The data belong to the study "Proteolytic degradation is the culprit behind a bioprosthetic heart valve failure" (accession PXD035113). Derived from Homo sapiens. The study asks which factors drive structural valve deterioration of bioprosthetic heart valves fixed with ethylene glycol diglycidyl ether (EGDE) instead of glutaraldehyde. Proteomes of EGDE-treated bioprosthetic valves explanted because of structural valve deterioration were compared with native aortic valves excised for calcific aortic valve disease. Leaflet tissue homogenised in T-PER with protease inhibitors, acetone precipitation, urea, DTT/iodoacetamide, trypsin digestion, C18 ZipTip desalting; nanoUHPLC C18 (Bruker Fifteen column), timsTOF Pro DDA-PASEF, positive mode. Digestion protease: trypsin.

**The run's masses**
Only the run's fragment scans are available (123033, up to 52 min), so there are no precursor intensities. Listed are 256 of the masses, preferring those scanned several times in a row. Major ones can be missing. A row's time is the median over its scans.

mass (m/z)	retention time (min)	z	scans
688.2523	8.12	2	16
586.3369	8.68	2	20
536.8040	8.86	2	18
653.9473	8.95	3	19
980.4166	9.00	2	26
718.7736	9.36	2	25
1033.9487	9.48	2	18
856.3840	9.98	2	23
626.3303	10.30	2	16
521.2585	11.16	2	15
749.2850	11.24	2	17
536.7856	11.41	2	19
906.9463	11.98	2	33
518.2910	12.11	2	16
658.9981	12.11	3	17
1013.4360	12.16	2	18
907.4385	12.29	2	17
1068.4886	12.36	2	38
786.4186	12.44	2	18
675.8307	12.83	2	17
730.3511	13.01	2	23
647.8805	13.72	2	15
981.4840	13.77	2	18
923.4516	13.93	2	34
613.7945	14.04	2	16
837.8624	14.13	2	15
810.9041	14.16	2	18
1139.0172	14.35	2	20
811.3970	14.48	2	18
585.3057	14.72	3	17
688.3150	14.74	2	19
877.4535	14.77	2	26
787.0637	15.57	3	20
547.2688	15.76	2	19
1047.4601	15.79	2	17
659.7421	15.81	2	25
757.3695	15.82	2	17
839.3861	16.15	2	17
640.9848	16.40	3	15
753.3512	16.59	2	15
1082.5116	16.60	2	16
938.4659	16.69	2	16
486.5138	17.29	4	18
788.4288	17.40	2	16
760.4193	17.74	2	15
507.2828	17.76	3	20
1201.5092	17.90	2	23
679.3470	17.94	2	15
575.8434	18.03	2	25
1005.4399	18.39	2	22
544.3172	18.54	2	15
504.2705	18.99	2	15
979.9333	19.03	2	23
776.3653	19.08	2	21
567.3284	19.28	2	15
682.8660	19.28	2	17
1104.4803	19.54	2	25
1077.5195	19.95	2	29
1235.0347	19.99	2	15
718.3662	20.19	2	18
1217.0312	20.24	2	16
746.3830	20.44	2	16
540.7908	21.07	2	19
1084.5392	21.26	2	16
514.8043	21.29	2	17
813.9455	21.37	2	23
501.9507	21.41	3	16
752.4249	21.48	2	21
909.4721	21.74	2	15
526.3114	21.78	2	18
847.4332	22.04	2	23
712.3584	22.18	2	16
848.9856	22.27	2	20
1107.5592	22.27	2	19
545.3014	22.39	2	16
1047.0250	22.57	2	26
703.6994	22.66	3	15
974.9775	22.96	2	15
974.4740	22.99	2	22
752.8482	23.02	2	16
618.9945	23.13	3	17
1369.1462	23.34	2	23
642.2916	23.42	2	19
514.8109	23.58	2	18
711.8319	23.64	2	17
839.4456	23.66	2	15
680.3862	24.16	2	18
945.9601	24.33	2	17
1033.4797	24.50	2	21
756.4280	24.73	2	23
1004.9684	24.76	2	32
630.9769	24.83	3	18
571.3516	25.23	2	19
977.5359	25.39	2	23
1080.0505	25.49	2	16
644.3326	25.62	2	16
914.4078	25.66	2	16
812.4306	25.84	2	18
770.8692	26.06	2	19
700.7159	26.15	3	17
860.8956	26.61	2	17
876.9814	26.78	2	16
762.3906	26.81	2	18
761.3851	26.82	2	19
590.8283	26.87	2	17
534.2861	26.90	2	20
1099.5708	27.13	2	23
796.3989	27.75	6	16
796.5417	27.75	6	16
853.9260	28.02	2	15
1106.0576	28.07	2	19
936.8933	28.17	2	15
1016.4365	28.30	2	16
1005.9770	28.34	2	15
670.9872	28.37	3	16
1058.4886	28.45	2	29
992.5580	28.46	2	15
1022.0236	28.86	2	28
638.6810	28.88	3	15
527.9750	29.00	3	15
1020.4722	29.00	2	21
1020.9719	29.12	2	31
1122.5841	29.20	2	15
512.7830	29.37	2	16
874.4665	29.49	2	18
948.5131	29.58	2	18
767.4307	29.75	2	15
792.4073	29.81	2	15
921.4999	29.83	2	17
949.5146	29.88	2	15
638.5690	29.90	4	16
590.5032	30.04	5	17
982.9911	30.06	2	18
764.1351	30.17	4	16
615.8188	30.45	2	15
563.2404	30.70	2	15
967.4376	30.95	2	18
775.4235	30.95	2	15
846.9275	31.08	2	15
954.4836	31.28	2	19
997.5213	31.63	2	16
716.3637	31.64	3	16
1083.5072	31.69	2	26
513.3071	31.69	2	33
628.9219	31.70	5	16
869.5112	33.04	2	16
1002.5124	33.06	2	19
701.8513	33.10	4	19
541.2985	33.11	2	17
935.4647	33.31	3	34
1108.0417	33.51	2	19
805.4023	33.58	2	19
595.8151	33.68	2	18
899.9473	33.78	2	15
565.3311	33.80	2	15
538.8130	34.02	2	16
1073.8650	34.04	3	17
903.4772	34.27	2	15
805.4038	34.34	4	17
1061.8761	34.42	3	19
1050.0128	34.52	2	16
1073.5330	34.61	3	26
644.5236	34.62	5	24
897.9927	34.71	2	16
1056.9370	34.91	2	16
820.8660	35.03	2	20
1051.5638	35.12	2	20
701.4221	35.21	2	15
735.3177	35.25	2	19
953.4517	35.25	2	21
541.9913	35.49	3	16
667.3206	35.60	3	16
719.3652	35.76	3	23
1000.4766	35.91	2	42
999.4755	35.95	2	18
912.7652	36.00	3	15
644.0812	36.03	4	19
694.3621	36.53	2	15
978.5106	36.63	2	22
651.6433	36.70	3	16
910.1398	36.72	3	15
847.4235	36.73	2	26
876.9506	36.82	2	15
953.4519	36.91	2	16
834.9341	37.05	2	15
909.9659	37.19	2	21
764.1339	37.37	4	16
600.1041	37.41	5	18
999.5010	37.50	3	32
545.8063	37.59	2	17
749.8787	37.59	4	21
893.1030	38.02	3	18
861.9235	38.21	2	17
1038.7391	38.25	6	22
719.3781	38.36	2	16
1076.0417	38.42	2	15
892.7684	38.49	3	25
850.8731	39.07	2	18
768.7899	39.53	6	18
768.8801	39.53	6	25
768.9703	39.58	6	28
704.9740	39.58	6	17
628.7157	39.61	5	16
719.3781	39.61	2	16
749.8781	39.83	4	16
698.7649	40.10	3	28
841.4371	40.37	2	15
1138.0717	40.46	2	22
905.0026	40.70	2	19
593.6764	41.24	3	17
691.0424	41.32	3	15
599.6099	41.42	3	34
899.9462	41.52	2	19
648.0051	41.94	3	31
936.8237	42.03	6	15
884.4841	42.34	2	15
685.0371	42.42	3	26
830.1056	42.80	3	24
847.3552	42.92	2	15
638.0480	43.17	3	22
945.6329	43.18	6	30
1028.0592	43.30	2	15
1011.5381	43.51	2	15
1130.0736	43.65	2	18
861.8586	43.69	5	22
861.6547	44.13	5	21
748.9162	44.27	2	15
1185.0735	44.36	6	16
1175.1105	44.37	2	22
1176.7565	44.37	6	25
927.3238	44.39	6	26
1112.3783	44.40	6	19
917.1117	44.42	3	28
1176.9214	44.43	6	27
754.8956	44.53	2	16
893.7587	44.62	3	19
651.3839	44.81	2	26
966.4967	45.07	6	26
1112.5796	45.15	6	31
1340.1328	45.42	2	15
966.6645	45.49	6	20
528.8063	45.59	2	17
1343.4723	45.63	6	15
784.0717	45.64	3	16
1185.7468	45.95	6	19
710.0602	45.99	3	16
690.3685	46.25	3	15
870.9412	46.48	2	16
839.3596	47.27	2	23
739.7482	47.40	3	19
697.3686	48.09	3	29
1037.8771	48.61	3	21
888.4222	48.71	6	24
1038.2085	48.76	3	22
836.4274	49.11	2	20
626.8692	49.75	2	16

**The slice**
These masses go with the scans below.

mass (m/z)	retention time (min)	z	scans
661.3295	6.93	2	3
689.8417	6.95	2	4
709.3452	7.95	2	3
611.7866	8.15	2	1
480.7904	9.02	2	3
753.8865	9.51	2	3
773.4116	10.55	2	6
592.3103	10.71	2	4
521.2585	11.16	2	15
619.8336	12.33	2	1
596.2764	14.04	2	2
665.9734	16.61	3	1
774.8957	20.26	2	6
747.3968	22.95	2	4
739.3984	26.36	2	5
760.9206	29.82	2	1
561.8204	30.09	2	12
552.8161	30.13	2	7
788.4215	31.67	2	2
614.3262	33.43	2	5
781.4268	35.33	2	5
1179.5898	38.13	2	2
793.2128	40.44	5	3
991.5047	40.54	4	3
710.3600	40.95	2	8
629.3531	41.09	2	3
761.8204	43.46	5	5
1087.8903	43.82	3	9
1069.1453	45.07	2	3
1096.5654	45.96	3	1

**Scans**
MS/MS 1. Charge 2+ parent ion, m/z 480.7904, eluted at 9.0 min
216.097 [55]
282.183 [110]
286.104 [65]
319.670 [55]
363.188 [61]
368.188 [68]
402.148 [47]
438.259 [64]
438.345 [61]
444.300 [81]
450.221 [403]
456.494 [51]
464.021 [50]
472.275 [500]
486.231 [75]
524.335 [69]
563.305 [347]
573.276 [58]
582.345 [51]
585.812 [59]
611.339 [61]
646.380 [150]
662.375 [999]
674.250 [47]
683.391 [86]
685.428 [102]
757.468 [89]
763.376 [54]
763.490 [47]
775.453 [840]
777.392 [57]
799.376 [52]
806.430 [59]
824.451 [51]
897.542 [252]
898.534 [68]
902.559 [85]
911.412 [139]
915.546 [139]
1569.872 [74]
Ion assignments:
| m/z | ion |
|---|---|
| 363.188 | y3 |
| 450.221 | y4 |
| 563.305 | y5 |
| 662.375 | y6 |
| 775.453 | y7 |
| 685.428 | b6 |
| 282.183 | b2-NH3 |
| 472.275 | parent-NH3 2+ |
First choice: (cam)-KLVLSSEK (confidence 0.70); else K(cam)LVLSSEK (confidence 0.20)
Same sequence; the site is what is uncertain.

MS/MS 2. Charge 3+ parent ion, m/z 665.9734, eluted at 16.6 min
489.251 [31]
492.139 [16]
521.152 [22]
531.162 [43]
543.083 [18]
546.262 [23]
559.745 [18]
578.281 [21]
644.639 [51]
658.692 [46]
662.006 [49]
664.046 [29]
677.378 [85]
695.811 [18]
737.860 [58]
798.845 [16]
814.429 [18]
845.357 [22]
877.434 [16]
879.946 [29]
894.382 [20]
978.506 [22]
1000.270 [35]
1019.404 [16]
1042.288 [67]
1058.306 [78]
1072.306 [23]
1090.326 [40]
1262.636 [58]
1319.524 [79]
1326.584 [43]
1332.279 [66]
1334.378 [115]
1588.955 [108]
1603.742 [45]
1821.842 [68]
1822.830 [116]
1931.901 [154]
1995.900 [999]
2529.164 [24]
Ion assignments:
| m/z | ion |
|---|---|
| 677.378 | y6 |
| 814.429 | y7 |
| 489.251 | y8 2+ |
| 1262.636 | y10 |
| 737.860 | y12 2+ |
| 1603.742 | y13 |
| 1821.842 | y15 |
| 1019.404 | b9 |
| 1319.524 | b11 |
| 644.639 | parent-CH4SO 3+ |
| 1995.900 | parent |
| 1822.830 | y15 iso1 |
First choice: SSAM(ox)EPDREYHFGQAVR (confidence 0.85)

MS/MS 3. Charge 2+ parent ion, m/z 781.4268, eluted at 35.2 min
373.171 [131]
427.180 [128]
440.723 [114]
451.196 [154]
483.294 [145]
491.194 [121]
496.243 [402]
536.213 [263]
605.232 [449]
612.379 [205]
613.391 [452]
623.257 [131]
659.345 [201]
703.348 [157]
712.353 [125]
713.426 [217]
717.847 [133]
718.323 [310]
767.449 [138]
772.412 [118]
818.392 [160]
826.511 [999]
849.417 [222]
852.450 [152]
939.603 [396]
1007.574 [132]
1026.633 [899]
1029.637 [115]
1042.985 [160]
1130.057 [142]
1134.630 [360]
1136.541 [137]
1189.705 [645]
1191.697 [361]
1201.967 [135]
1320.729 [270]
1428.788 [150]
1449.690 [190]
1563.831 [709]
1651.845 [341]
Ion assignments:
| m/z | ion |
|---|---|
| 612.379 | y5 |
| 713.426 | y6 |
| 826.511 | y7 |
| 939.603 | y8 |
| 1026.633 | y9 |
| 1189.705 | y10 |
| 1320.729 | y11 |
| 536.213 | b5 |
| 623.257 | b6 |
| 849.417 | b8 |
| 605.232 | b6-H2O |
| 718.323 | b7-H2O |
| 772.412 | parent-H2O 2+ |
First choice: GSPMYSIITPNILR (confidence 0.99)

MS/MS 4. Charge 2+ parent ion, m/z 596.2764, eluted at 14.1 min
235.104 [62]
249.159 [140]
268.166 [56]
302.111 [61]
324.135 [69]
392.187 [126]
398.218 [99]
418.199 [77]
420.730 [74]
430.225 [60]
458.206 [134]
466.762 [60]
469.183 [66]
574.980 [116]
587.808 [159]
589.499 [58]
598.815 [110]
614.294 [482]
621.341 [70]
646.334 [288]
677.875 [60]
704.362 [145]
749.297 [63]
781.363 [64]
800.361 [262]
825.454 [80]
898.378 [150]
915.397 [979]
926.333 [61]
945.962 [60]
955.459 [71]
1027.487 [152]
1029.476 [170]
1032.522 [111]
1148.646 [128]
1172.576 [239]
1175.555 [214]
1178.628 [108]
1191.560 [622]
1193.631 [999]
Ion assignments:
| m/z | ion |
|---|---|
| 398.218 | y3 |
| 614.294 | y5 |
| 800.361 | y6 |
| 915.397 | y7 |
| 458.206 | y7 2+ |
| 392.187 | b3 |
| 898.378 | y7-NH3 |
| 249.159 | a2 |
| 1191.560 | parent |
First choice: YIDWTDNHK (confidence 0.98)

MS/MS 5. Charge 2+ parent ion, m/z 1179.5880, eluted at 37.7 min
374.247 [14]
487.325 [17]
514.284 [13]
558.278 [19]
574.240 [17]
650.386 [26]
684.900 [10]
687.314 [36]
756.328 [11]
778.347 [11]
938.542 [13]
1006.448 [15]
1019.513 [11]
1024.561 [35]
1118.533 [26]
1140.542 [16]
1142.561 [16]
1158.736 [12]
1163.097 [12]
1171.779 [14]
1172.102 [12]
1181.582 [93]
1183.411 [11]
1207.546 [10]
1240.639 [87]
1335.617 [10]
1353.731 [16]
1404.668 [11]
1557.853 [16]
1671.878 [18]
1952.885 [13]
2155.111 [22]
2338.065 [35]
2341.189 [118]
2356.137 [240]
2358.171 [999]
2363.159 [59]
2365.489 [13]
Ion assignments:
| m/z | ion |
|---|---|
| 374.247 | y3 |
| 487.325 | y4 |
| 650.386 | y5 |
| 1024.561 | y9 |
| 1240.639 | y11 |
| 1353.731 | y12 |
| 1671.878 | y15 |
| 558.278 | b5 |
| 687.314 | b6 |
| 1118.533 | b10 |
| 2358.171 | parent |
First choice: SDIEIENGFISESSSIYILNK (confidence 0.90)

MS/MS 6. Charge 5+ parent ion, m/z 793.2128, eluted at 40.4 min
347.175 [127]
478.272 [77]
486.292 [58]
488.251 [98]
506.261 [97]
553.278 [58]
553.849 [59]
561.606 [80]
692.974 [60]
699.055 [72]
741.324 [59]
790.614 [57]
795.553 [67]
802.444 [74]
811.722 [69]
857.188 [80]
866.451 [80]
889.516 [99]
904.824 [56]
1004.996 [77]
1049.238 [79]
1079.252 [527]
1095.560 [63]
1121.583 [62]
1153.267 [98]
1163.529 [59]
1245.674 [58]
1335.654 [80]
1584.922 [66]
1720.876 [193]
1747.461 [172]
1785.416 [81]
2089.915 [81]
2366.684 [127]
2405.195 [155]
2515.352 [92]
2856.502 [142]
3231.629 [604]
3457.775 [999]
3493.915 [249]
Ion assignments:
| m/z | ion |
|---|---|
| 1004.996 | y16 2+ |
| 3231.629 | y26 |
| 1785.416 | y29 2+ |
| 506.261 | b5 |
| 488.251 | b5-H2O |
First choice: AGTYLPQSYLIHEHMVITDRIENIDHLGFFIYR (confidence 0.60)

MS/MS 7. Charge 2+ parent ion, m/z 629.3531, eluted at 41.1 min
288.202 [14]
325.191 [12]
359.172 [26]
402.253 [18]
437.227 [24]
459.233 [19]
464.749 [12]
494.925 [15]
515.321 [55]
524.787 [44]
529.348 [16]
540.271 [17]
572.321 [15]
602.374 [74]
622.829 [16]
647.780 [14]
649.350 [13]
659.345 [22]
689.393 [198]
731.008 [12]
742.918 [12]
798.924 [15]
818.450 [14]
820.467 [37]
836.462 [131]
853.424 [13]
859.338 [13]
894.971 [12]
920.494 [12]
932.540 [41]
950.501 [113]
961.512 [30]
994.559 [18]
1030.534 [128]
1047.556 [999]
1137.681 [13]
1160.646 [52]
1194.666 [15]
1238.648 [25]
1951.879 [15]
Ion assignments:
| m/z | ion |
|---|---|
| 288.202 | y2 |
| 402.253 | y3 |
| 515.321 | y4 |
| 689.393 | y6 |
| 836.462 | y7 |
| 950.501 | y8 |
| 1047.556 | y9 |
| 1160.646 | y10 |
| 818.450 | y7-H2O |
| 1030.534 | y9-NH3 |
| 572.321 | y10-NH3 2+ |
| 359.172 | internal PNF |
First choice: PLPNFSSLNLR (confidence 0.99)

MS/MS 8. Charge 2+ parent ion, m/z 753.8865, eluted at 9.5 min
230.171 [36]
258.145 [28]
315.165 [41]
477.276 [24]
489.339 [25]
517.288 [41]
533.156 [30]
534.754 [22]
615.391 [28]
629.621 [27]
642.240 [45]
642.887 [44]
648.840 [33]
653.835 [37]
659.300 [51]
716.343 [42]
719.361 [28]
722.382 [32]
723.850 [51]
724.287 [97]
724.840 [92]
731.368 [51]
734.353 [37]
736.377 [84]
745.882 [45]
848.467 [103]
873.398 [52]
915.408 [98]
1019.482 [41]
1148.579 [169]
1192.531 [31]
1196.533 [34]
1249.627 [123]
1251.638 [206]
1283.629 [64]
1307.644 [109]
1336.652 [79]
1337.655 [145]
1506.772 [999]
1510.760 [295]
Ion assignments: no ion series assigned
First choice: unidentified

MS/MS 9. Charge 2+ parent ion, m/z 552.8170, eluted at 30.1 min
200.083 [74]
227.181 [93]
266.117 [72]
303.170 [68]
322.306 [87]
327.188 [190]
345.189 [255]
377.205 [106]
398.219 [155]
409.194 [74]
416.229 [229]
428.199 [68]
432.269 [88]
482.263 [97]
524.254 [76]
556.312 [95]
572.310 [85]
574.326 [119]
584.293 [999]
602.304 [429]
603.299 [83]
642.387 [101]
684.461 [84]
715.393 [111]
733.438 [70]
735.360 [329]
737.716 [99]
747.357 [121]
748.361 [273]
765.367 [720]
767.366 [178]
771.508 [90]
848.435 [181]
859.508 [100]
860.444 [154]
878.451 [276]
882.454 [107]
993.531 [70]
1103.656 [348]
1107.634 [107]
Ion assignments:
| m/z | ion |
|---|---|
| 345.189 | y3 |
| 416.229 | y4 |
| 602.304 | y5 |
| 765.367 | y6 |
| 878.451 | y7 |
| 398.219 | y4-H2O |
| 584.293 | y5-H2O |
| 747.357 | y6-H2O |
| 860.444 | y7-H2O |
First choice: LLIYWAST(-h2o)R (confidence 0.50); else LLIYWAS(-h2o)TR (confidence 0.35)
Same sequence; the site is what is uncertain.

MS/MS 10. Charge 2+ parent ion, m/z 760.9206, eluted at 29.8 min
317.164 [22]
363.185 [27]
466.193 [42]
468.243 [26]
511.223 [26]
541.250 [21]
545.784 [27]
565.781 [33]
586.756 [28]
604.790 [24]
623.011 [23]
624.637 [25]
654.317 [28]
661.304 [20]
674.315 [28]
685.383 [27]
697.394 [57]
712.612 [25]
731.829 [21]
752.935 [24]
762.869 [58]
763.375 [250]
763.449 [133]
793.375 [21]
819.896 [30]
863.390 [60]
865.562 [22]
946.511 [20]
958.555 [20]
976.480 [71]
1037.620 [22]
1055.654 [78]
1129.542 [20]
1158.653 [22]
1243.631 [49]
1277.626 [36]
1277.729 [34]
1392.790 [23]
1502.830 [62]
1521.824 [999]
Ion assignments:
| m/z | ion |
|---|---|
| 1055.654 | y10 |
| 1158.653 | y11 |
| 1392.790 | y13 |
| 363.185 | b4 |
| 466.193 | b5 |
| 863.390 | b9 |
| 976.480 | b10 |
| 1277.729 | y12-H2O |
| 1243.631 | b13-H2O |
First choice: AGPHCPTAQLIATLK (confidence 0.80)

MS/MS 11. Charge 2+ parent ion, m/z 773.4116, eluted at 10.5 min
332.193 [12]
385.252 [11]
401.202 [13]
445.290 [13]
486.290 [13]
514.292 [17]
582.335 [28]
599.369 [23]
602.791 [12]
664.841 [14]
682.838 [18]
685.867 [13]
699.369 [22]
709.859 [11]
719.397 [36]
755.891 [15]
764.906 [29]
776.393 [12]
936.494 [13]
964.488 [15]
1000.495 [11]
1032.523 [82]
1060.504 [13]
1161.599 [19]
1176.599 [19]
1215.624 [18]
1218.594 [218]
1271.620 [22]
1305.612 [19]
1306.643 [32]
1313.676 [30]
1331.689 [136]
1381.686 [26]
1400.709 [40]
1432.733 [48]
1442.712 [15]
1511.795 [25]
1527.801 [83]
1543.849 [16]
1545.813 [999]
Ion assignments:
| m/z | ion |
|---|---|
| 332.193 | y4 |
| 582.335 | y6 |
| 719.397 | y7 |
| 1032.523 | y10 |
| 1161.599 | y11 |
| 1218.594 | y12 |
| 1331.689 | y13 |
| 1432.733 | y14 |
| 385.252 | b4 |
| 514.292 | b5 |
| 699.369 | b7 |
| 964.488 | b9 |
| 664.841 | b13 2+ |
| 1313.676 | y13-H2O |
| 1381.686 | b14-H2O |
| 486.290 | a5 |
| 936.494 | a9 |
| 764.906 | parent-NH3 2+ |
| 1545.813 | parent |
| 401.202 | internal TIGE |
First choice: LTIGEGQQHHLGGAK (confidence 0.99)

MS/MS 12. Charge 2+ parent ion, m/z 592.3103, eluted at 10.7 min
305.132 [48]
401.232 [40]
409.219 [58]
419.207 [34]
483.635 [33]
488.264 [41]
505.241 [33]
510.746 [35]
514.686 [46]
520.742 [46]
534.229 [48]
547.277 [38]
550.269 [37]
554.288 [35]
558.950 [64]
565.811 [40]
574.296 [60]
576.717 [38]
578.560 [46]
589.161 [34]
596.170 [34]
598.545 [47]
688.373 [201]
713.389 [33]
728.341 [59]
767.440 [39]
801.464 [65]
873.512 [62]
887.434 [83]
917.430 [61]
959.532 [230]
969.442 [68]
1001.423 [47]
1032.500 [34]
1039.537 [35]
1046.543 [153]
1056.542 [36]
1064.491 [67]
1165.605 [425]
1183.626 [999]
Ion assignments:
| m/z | ion |
|---|---|
| 688.373 | y8 |
| 801.464 | y9 |
| 401.232 | y9 2+ |
| 959.532 | y11 |
| 1046.543 | y12 |
First choice: HSSALGGASLGAR (confidence 0.90)

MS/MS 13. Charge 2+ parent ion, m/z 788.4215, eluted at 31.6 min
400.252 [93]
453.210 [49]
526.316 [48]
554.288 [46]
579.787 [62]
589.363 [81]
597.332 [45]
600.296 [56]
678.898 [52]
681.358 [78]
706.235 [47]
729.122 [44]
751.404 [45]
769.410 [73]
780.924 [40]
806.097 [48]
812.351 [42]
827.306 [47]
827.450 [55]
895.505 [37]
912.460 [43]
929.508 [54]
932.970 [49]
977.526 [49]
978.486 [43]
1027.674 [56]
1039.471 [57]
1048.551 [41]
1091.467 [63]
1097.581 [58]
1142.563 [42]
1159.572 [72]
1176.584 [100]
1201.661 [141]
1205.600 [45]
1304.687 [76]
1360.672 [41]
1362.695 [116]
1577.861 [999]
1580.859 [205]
Ion assignments:
| m/z | ion |
|---|---|
| 827.450 | y7 |
| 1176.584 | y9 |
| 1304.687 | y10 |
| 681.358 | y11 2+ |
| 400.252 | b4 |
| 912.460 | b7 |
| 1159.572 | y9-NH3 |
| 579.787 | y9-H2O 2+ |
First choice: ITGKW(ox)FYIASAFR (confidence 0.40)

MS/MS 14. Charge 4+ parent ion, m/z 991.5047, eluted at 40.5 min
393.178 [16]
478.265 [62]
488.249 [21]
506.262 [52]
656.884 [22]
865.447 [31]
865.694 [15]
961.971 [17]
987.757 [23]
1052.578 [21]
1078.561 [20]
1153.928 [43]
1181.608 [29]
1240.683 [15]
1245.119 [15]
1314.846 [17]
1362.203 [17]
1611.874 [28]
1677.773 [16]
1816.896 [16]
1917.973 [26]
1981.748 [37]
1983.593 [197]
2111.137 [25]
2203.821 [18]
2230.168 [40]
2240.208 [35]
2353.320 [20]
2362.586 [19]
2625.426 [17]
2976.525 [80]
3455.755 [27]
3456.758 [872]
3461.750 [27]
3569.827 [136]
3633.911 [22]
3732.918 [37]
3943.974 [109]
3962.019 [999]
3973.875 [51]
Ion assignments:
| m/z | ion |
|---|---|
| 1052.578 | y8 |
| 3456.758 | y28 |
| 3569.827 | y29 |
| 3732.918 | y30 |
| 393.178 | b4 |
| 506.262 | b5 |
| 488.249 | b5-H2O |
| 478.265 | a5 |
| 3962.019 | parent |
First choice: AGTYLPQSYLIHEHMVITDRIENIDHLGFFIYR isolated at M+1 (confidence 0.60)

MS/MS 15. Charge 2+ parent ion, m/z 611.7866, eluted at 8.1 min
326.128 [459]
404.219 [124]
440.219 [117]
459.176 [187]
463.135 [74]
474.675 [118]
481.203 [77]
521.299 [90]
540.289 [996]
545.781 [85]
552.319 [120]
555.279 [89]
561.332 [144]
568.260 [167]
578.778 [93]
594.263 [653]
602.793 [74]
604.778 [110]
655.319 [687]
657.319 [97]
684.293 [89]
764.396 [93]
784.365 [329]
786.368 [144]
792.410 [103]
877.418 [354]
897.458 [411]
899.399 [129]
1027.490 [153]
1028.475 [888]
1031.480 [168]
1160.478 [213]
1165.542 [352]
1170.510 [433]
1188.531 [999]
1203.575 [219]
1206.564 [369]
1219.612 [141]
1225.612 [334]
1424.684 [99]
Ion assignments:
| m/z | ion |
|---|---|
| 540.289 | y4 |
| 655.319 | y5 |
| 784.365 | y6 |
| 897.458 | y7 |
| 1028.475 | y8 |
| 1165.542 | y9 |
| 326.128 | b3 |
| 568.260 | b5 |
| 440.219 | y7-H2O 2+ |
| 481.203 | internal EN(deam)HV |
First choice: GHMLEN(deam)HVER (confidence 0.98)

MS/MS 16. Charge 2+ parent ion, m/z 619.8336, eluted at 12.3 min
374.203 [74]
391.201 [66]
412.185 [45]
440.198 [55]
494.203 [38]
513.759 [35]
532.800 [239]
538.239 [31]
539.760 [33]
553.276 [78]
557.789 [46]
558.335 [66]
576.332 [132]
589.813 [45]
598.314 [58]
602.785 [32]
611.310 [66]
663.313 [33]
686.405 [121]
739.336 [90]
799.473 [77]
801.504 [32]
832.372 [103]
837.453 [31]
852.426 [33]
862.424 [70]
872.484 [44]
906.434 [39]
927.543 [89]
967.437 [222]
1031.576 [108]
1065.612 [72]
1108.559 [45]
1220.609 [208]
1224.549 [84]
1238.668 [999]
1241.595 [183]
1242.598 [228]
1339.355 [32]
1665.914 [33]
Ion assignments:
| m/z | ion |
|---|---|
| 558.335 | y6 |
| 686.405 | y7 |
| 799.473 | y8 |
| 927.543 | y9 |
| 532.800 | y10 2+ |
| 553.276 | b5 |
| 663.313 | b6-H2O |
| 611.310 | parent-NH3 2+ |
| 1238.668 | parent |
First choice: SSHQLQALAAGR (confidence 0.90)

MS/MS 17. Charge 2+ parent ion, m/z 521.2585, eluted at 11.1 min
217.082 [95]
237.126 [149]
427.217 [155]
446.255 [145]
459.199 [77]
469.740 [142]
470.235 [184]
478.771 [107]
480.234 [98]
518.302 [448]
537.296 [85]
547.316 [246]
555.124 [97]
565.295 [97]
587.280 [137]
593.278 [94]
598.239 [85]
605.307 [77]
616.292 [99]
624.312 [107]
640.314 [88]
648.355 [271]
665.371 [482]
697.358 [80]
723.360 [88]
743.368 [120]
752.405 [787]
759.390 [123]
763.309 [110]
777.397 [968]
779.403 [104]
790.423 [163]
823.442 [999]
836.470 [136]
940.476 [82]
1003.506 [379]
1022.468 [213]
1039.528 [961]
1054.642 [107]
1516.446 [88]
Ion assignments:
| m/z | ion |
|---|---|
| 446.255 | y3 |
| 547.316 | y4 |
| 648.355 | y5 |
| 777.397 | y6 |
| 940.476 | y7 |
| 759.390 | y6-H2O |
| 237.126 | a2 |
First choice: TYETTLE(cam)K (confidence 0.60); else TYETTLEK(cam) (confidence 0.10)
Same sequence; the site is what is uncertain.

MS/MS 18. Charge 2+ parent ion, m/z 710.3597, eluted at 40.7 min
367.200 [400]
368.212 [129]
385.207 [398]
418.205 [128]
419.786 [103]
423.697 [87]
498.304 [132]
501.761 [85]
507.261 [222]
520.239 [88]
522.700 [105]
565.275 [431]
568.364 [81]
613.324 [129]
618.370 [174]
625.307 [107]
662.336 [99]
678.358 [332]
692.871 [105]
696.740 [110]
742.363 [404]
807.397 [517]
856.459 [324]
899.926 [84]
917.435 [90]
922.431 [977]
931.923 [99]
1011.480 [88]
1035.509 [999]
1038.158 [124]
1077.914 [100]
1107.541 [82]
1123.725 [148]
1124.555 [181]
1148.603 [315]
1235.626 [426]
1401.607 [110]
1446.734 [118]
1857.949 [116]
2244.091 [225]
Ion assignments:
| m/z | ion |
|---|---|
| 418.205 | y3 |
| 565.275 | y4 |
| 678.358 | y5 |
| 807.397 | y6 |
| 922.431 | y7 |
| 1035.509 | y8 |
| 1148.603 | y9 |
| 1235.626 | y10 |
| 385.207 | b4 |
| 613.324 | b6 |
| 742.363 | b7 |
| 367.200 | b4-H2O |
First choice: (+26)-ASSIIDELFQDR (confidence 0.85)

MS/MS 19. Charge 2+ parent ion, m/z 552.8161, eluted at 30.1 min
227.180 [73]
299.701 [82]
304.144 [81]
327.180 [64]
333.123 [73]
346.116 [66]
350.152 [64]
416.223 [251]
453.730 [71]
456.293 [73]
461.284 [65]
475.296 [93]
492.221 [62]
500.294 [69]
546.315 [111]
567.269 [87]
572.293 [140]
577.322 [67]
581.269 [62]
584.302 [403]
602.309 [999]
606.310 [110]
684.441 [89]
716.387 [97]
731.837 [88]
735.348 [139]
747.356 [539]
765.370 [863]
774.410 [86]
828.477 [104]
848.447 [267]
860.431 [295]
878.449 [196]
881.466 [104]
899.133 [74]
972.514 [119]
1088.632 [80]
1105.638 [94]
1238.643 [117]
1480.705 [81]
Ion assignments:
| m/z | ion |
|---|---|
| 416.223 | y4 |
| 602.309 | y5 |
| 765.370 | y6 |
| 878.449 | y7 |
| 327.180 | y3-H2O |
| 584.302 | y5-H2O |
| 747.356 | y6-H2O |
| 860.431 | y7-H2O |
| 350.152 | internal YW |
First choice: LLIYWAST(-h2o)R (confidence 0.50); else LLIYWAS(-h2o)TR (confidence 0.35)
Same sequence; the site is what is uncertain.

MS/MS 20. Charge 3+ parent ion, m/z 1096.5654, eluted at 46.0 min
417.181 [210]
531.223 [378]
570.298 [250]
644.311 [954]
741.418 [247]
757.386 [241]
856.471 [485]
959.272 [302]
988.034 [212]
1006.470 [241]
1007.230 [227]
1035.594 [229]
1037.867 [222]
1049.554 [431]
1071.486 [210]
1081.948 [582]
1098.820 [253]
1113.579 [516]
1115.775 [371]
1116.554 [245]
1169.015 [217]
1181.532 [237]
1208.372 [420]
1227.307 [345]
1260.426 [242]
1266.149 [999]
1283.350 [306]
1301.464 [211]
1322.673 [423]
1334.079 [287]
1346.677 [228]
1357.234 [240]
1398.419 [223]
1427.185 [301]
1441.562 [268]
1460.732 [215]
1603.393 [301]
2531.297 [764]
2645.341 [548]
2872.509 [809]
Ion assignments:
| m/z | ion |
|---|---|
| 741.418 | y14 2+ |
| 2531.297 | y23 |
| 1266.149 | y23 2+ |
| 1322.673 | y24 2+ |
| 1049.554 | y28 3+ |
| 417.181 | b3 |
| 531.223 | b4 |
| 644.311 | b5 |
| 757.386 | b6 |
| 856.471 | b7 |
First choice: (+26)-DQFNLIVFSTEATQWRPSLVPASAENVNK (confidence 0.40)

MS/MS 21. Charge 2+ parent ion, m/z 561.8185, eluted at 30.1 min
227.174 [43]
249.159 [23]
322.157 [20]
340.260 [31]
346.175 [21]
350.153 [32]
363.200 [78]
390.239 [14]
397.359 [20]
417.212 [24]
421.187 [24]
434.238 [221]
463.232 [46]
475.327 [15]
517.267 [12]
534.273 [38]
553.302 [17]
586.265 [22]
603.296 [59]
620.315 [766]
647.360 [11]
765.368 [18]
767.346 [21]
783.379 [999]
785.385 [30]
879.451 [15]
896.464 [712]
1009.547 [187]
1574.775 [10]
Ion assignments:
| m/z | ion |
|---|---|
| 363.200 | y3 |
| 434.238 | y4 |
| 620.315 | y5 |
| 783.379 | y6 |
| 896.464 | y7 |
| 1009.547 | y8 |
| 227.174 | b2 |
| 340.260 | b3 |
| 346.175 | y3-NH3 |
| 417.212 | y4-NH3 |
| 765.368 | y6-H2O |
| 553.302 | parent-NH3 2+ |
| 322.157 | internal YW-CO |
| 350.153 | internal YW |
| 390.239 | internal LIY |
| 421.187 | internal YWA |
| 463.232 | internal IYW |
| 534.273 | internal IYWA |
First choice: LLIYWASTR (confidence 0.99)

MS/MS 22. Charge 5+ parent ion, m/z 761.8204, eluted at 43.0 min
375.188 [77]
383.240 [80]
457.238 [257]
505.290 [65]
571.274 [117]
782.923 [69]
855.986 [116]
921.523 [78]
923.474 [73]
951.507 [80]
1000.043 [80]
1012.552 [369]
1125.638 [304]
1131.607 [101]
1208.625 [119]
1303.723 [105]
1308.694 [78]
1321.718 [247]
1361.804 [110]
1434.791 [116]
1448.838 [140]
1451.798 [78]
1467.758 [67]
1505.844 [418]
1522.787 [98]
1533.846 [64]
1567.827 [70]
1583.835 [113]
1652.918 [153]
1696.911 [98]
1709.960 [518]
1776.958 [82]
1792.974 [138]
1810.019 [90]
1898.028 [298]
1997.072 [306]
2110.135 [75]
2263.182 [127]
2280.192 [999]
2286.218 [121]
Ion assignments:
| m/z | ion |
|---|---|
| 383.240 | y3 |
| 1361.804 | y13 |
| 1448.838 | y14 |
| 1505.844 | y15 |
| 1652.918 | y16 |
| 1709.960 | y17 |
| 1898.028 | y19 |
| 1997.072 | y20 |
| 2110.135 | y21 |
| 1012.552 | b9 |
| 1125.638 | b10 |
| 1792.974 | y18-H2O |
| 782.923 | b14-H2O 2+ |
First choice: NFLGRPVEVLLNDDLIVSTGFGSGLATVHVTTVVHK (confidence 0.90)

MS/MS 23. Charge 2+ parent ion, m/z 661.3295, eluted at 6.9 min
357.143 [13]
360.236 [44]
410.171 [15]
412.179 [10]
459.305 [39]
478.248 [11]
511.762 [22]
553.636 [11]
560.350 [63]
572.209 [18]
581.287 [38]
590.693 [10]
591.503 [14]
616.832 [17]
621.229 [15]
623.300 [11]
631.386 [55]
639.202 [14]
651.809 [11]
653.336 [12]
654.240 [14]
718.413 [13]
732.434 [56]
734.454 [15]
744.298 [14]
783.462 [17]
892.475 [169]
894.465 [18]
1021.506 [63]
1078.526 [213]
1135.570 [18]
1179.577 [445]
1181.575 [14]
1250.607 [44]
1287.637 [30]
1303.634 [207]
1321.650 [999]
Ion assignments:
| m/z | ion |
|---|---|
| 360.236 | y3 |
| 459.305 | y4 |
| 560.350 | y5 |
| 631.386 | y6 |
| 732.434 | y7 |
| 1021.506 | y9 |
| 1078.526 | y10 |
| 1179.577 | y11 |
| 1250.607 | y12 |
| 581.287 | y11-H2O 2+ |
| 412.179 | b5-H2O |
| 572.209 | b6-H2O |
| 744.298 | b8-H2O |
| 1321.650 | parent |
First choice: AATGEC(cam)TATVGKR (confidence 0.99)

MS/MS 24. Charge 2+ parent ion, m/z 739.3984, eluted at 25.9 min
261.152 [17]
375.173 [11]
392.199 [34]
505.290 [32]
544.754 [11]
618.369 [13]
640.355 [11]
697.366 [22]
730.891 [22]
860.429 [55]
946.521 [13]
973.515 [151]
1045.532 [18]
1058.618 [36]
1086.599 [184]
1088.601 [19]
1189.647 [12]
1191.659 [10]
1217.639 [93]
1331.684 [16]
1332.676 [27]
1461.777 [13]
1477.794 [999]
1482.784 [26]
Ion assignments:
| m/z | ion |
|---|---|
| 261.152 | y2 |
| 392.199 | y3 |
| 618.369 | y5 |
| 1045.532 | y8 |
| 697.366 | b5 |
| 860.429 | b6 |
| 973.515 | b7 |
| 1086.599 | b8 |
| 1217.639 | b9 |
| 1331.684 | b10 |
| 375.173 | y3-NH3 |
| 1189.647 | a9 |
| 730.891 | parent-NH3 2+ |
| 1477.794 | parent |
First choice: IRYYTYLIMNK (confidence 0.99)

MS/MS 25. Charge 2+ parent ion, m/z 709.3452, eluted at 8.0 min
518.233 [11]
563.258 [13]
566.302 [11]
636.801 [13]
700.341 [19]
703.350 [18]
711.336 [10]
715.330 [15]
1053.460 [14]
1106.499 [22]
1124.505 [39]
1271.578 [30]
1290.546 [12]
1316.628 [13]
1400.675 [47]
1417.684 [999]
Ion assignments:
| m/z | ion |
|---|---|
| 566.302 | y5 |
| 703.350 | y6 |
| 715.330 | b6 |
| 1053.460 | b9 |
| 1124.505 | b10 |
| 1271.578 | b11 |
| 518.233 | b9-H2O 2+ |
| 1106.499 | b10-H2O |
| 700.341 | parent-H2O 2+ |
| 1417.684 | parent |
First choice: RSENIN(deam)HNSAFK (confidence 0.65); else RSEN(deam)INHNSAFK (confidence 0.20)
Same sequence; the site is what is uncertain.

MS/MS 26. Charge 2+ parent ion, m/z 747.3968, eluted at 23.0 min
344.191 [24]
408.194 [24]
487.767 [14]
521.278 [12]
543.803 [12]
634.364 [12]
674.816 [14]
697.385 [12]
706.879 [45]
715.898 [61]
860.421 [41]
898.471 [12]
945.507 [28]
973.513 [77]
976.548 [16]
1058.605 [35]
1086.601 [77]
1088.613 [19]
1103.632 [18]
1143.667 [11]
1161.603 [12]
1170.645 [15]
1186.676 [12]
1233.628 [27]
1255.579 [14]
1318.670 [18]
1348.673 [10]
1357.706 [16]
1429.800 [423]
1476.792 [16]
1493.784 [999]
Against scan 24, this peptide measures about 16.00 Da heavier. Recurring here: scan 24's b6, b7 and b8. Shifted by that mass: that scan's b9 to 1233.628, y3 to 408.194, y5 to 634.364.
Ion assignments:
| m/z | ion |
|---|---|
| 408.194 | y3 |
| 521.278 | y4 |
| 634.364 | y5 |
| 898.471 | y7 |
| 860.421 | b6 |
| 973.513 | b7 |
| 1086.601 | b8 |
| 543.803 | b8 2+ |
| 1233.628 | b9 |
| 344.191 | y3-CH4SO |
| 1058.605 | a8 |
| 1493.784 | parent |
First choice: IRYYTYLIM(ox)NK (confidence 0.90)

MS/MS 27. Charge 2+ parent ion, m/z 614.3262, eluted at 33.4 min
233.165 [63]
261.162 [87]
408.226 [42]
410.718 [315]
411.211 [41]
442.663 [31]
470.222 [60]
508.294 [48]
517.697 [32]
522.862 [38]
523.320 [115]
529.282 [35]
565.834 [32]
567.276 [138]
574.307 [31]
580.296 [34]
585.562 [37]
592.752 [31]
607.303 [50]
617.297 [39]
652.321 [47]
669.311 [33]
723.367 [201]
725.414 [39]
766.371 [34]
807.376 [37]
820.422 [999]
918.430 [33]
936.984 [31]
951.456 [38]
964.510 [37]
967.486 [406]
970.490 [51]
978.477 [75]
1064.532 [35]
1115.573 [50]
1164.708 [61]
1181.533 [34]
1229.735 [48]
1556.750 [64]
Ion assignments:
| m/z | ion |
|---|---|
| 567.276 | y5 |
| 723.367 | y7 |
| 820.422 | y8 |
| 410.718 | y8 2+ |
| 967.486 | y9 |
| 261.162 | b2 |
| 408.226 | b3 |
| 233.165 | a2 |
| 470.222 | internal PGVSE |
| 617.297 | internal PGVSEF |
First choice: IFFPGVSEFGK (confidence 0.90)

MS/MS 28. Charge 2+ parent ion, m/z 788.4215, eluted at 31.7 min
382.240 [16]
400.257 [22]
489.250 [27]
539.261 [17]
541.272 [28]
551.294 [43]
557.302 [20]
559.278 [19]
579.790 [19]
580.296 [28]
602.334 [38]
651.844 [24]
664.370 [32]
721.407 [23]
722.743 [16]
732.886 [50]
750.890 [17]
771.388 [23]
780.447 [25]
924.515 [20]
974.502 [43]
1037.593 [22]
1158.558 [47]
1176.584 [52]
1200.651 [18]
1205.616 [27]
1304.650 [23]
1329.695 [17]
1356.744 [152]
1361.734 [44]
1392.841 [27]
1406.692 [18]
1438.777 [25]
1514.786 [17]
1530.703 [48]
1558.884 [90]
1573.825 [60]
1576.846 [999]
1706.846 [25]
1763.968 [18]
Ion assignments:
| m/z | ion |
|---|---|
| 551.294 | y5 |
| 664.370 | y6 |
| 974.502 | y8 |
| 1176.584 | y9 |
| 400.257 | b4 |
| 602.334 | b5 |
| 1158.558 | y9-H2O |
| 579.790 | y9-H2O 2+ |
| 382.240 | b4-H2O |
First choice: ITGKW(ox)FYIASAFR (confidence 0.40)

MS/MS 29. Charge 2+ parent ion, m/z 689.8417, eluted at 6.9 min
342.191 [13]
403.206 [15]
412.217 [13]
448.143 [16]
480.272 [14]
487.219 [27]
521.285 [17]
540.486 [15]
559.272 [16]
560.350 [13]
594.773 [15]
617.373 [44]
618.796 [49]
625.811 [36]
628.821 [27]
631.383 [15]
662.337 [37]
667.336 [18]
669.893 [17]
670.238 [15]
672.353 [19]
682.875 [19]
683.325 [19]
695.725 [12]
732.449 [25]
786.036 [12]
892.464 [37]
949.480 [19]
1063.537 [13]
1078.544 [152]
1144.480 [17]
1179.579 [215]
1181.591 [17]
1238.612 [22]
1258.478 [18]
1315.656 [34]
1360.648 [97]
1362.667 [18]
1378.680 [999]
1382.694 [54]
Ion assignments:
| m/z | ion |
|---|---|
| 560.350 | y5 |
| 631.383 | y6 |
| 732.449 | y7 |
| 892.464 | y8 |
| 1078.544 | y10 |
| 1179.579 | y11 |
| 625.811 | y12 2+ |
| 487.219 | b5 |
| 1378.680 | parent |
First choice: (cam)-AATGEC(cam)TATVGKR (confidence 0.40)

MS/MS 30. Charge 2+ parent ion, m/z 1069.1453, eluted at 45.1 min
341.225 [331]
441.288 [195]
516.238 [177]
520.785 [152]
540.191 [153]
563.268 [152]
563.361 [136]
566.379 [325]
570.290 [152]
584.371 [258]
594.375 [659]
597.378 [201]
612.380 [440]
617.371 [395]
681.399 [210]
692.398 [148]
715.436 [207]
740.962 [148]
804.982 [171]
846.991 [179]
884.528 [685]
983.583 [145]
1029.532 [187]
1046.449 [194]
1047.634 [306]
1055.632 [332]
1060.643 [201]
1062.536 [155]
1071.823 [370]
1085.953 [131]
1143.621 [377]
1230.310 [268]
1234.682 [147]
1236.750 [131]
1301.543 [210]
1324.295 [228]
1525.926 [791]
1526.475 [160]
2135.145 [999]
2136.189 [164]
Ion assignments:
| m/z | ion |
|---|---|
| 617.371 | y5 |
| 884.528 | y8 |
| 1055.632 | y9 |
| 1525.926 | y13 |
| 341.225 | b3 |
| 612.380 | b6 |
| 804.982 | y14-H2O 2+ |
| 594.375 | b6-H2O |
| 692.398 | b7-NH3 |
| 1236.750 | b11-NH3 |
| 1060.643 | parent-NH3 2+ |
First choice: LNLVATPLFLK(carb)PGIPYPIK (confidence 0.40)

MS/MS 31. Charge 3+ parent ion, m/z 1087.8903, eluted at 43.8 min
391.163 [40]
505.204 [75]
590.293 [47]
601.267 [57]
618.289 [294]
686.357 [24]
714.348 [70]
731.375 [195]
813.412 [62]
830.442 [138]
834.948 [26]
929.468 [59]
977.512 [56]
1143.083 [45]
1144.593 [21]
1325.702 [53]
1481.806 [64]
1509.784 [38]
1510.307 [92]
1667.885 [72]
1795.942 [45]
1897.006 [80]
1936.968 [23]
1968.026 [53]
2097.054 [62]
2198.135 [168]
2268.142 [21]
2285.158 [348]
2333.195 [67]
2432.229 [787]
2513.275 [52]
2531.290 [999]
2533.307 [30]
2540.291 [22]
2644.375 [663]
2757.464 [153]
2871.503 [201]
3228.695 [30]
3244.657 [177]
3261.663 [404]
Ion assignments:
| m/z | ion |
|---|---|
| 929.468 | y9 |
| 1325.702 | y13 |
| 1481.806 | y14 |
| 1667.885 | y15 |
| 1795.942 | y16 |
| 1897.006 | y17 |
| 1968.026 | y18 |
| 2097.054 | y19 |
| 2198.135 | y20 |
| 2285.158 | y21 |
| 1143.083 | y21 2+ |
| 2432.229 | y22 |
| 2531.290 | y23 |
| 2644.375 | y24 |
| 2757.464 | y25 |
| 2871.503 | y26 |
| 1509.784 | y27 2+ |
| 391.163 | b3 |
| 505.204 | b4 |
| 618.289 | b5 |
| 731.375 | b6 |
| 830.442 | b7 |
| 977.512 | b8 |
| 1936.968 | b16 |
| 2333.195 | b20 |
| 2268.142 | y21-NH3 |
| 2513.275 | y23-H2O |
| 601.267 | b5-NH3 |
| 714.348 | b6-NH3 |
| 813.412 | b7-NH3 |
| 590.293 | a5 |
| 3261.663 | parent |
First choice: DQFNLIVFSTEATQWRPSLVPASAENVNK (confidence 0.99)

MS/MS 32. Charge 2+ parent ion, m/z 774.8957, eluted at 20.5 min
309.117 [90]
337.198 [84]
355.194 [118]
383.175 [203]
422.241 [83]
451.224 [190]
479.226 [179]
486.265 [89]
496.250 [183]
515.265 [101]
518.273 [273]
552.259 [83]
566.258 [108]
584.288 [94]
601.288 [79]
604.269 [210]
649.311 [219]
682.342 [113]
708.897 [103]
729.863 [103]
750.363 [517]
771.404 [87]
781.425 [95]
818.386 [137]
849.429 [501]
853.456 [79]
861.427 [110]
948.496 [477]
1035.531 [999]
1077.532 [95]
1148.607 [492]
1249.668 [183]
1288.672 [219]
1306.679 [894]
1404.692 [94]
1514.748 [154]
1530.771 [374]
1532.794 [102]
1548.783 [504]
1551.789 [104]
Ion assignments:
| m/z | ion |
|---|---|
| 518.273 | y4 |
| 649.311 | y5 |
| 750.363 | y6 |
| 849.429 | y7 |
| 948.496 | y8 |
| 1035.531 | y9 |
| 1148.607 | y10 |
| 1249.668 | y11 |
| 1306.679 | y12 |
| 601.288 | b6 |
| 337.198 | y3-H2O |
| 1288.672 | y12-H2O |
| 496.250 | b5-H2O |
| 682.342 | b7-H2O |
| 781.425 | b8-H2O |
| 1548.783 | parent |
First choice: (cam)-GQGTLSVVTMYHAK (confidence 0.65)

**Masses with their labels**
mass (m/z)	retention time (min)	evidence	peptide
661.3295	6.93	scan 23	AATGEC(cam)TATVGKR
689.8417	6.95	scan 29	(cam)-AATGEC(cam)TATVGKR (only a guess)
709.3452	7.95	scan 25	RSENIN(deam)HNSAFK (site uncertain)
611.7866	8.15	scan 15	GHMLEN(deam)HVER
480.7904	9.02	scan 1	(cam)-KLVLSSEK (site uncertain)
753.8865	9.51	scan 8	unlabelled
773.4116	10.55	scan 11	LTIGEGQQHHLGGAK
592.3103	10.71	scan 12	HSSALGGASLGAR
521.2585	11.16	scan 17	TYETTLE(cam)K (uncertain)
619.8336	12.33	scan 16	SSHQLQALAAGR
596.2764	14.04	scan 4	YIDWTDNHK
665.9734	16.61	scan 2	SSAM(ox)EPDREYHFGQAVR
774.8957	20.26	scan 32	(cam)-GQGTLSVVTMYHAK (uncertain)
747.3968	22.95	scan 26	IRYYTYLIM(ox)NK
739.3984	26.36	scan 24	IRYYTYLIMNK
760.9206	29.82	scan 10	AGPHCPTAQLIATLK (uncertain)
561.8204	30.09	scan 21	LLIYWASTR
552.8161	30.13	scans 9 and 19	LLIYWAST(-h2o)R (site uncertain)
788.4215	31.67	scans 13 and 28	ITGKW(ox)FYIASAFR (only a guess)
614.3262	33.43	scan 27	IFFPGVSEFGK
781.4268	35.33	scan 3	GSPMYSIITPNILR
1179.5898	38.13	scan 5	SDIEIENGFISESSSIYILNK
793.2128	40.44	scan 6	AGTYLPQSYLIHEHMVITDRIENIDHLGFFIYR (uncertain)
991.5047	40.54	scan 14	AGTYLPQSYLIHEHMVITDRIENIDHLGFFIYR isolated at M+1 (uncertain)
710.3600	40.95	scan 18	(+26)-ASSIIDELFQDR
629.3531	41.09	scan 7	PLPNFSSLNLR
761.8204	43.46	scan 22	NFLGRPVEVLLNDDLIVSTGFGSGLATVHVTTVVHK
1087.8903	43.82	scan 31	DQFNLIVFSTEATQWRPSLVPASAENVNK
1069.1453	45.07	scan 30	LNLVATPLFLK(carb)PGIPYPIK (only a guess)
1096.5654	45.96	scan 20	(+26)-DQFNLIVFSTEATQWRPSLVPASAENVNK (only a guess)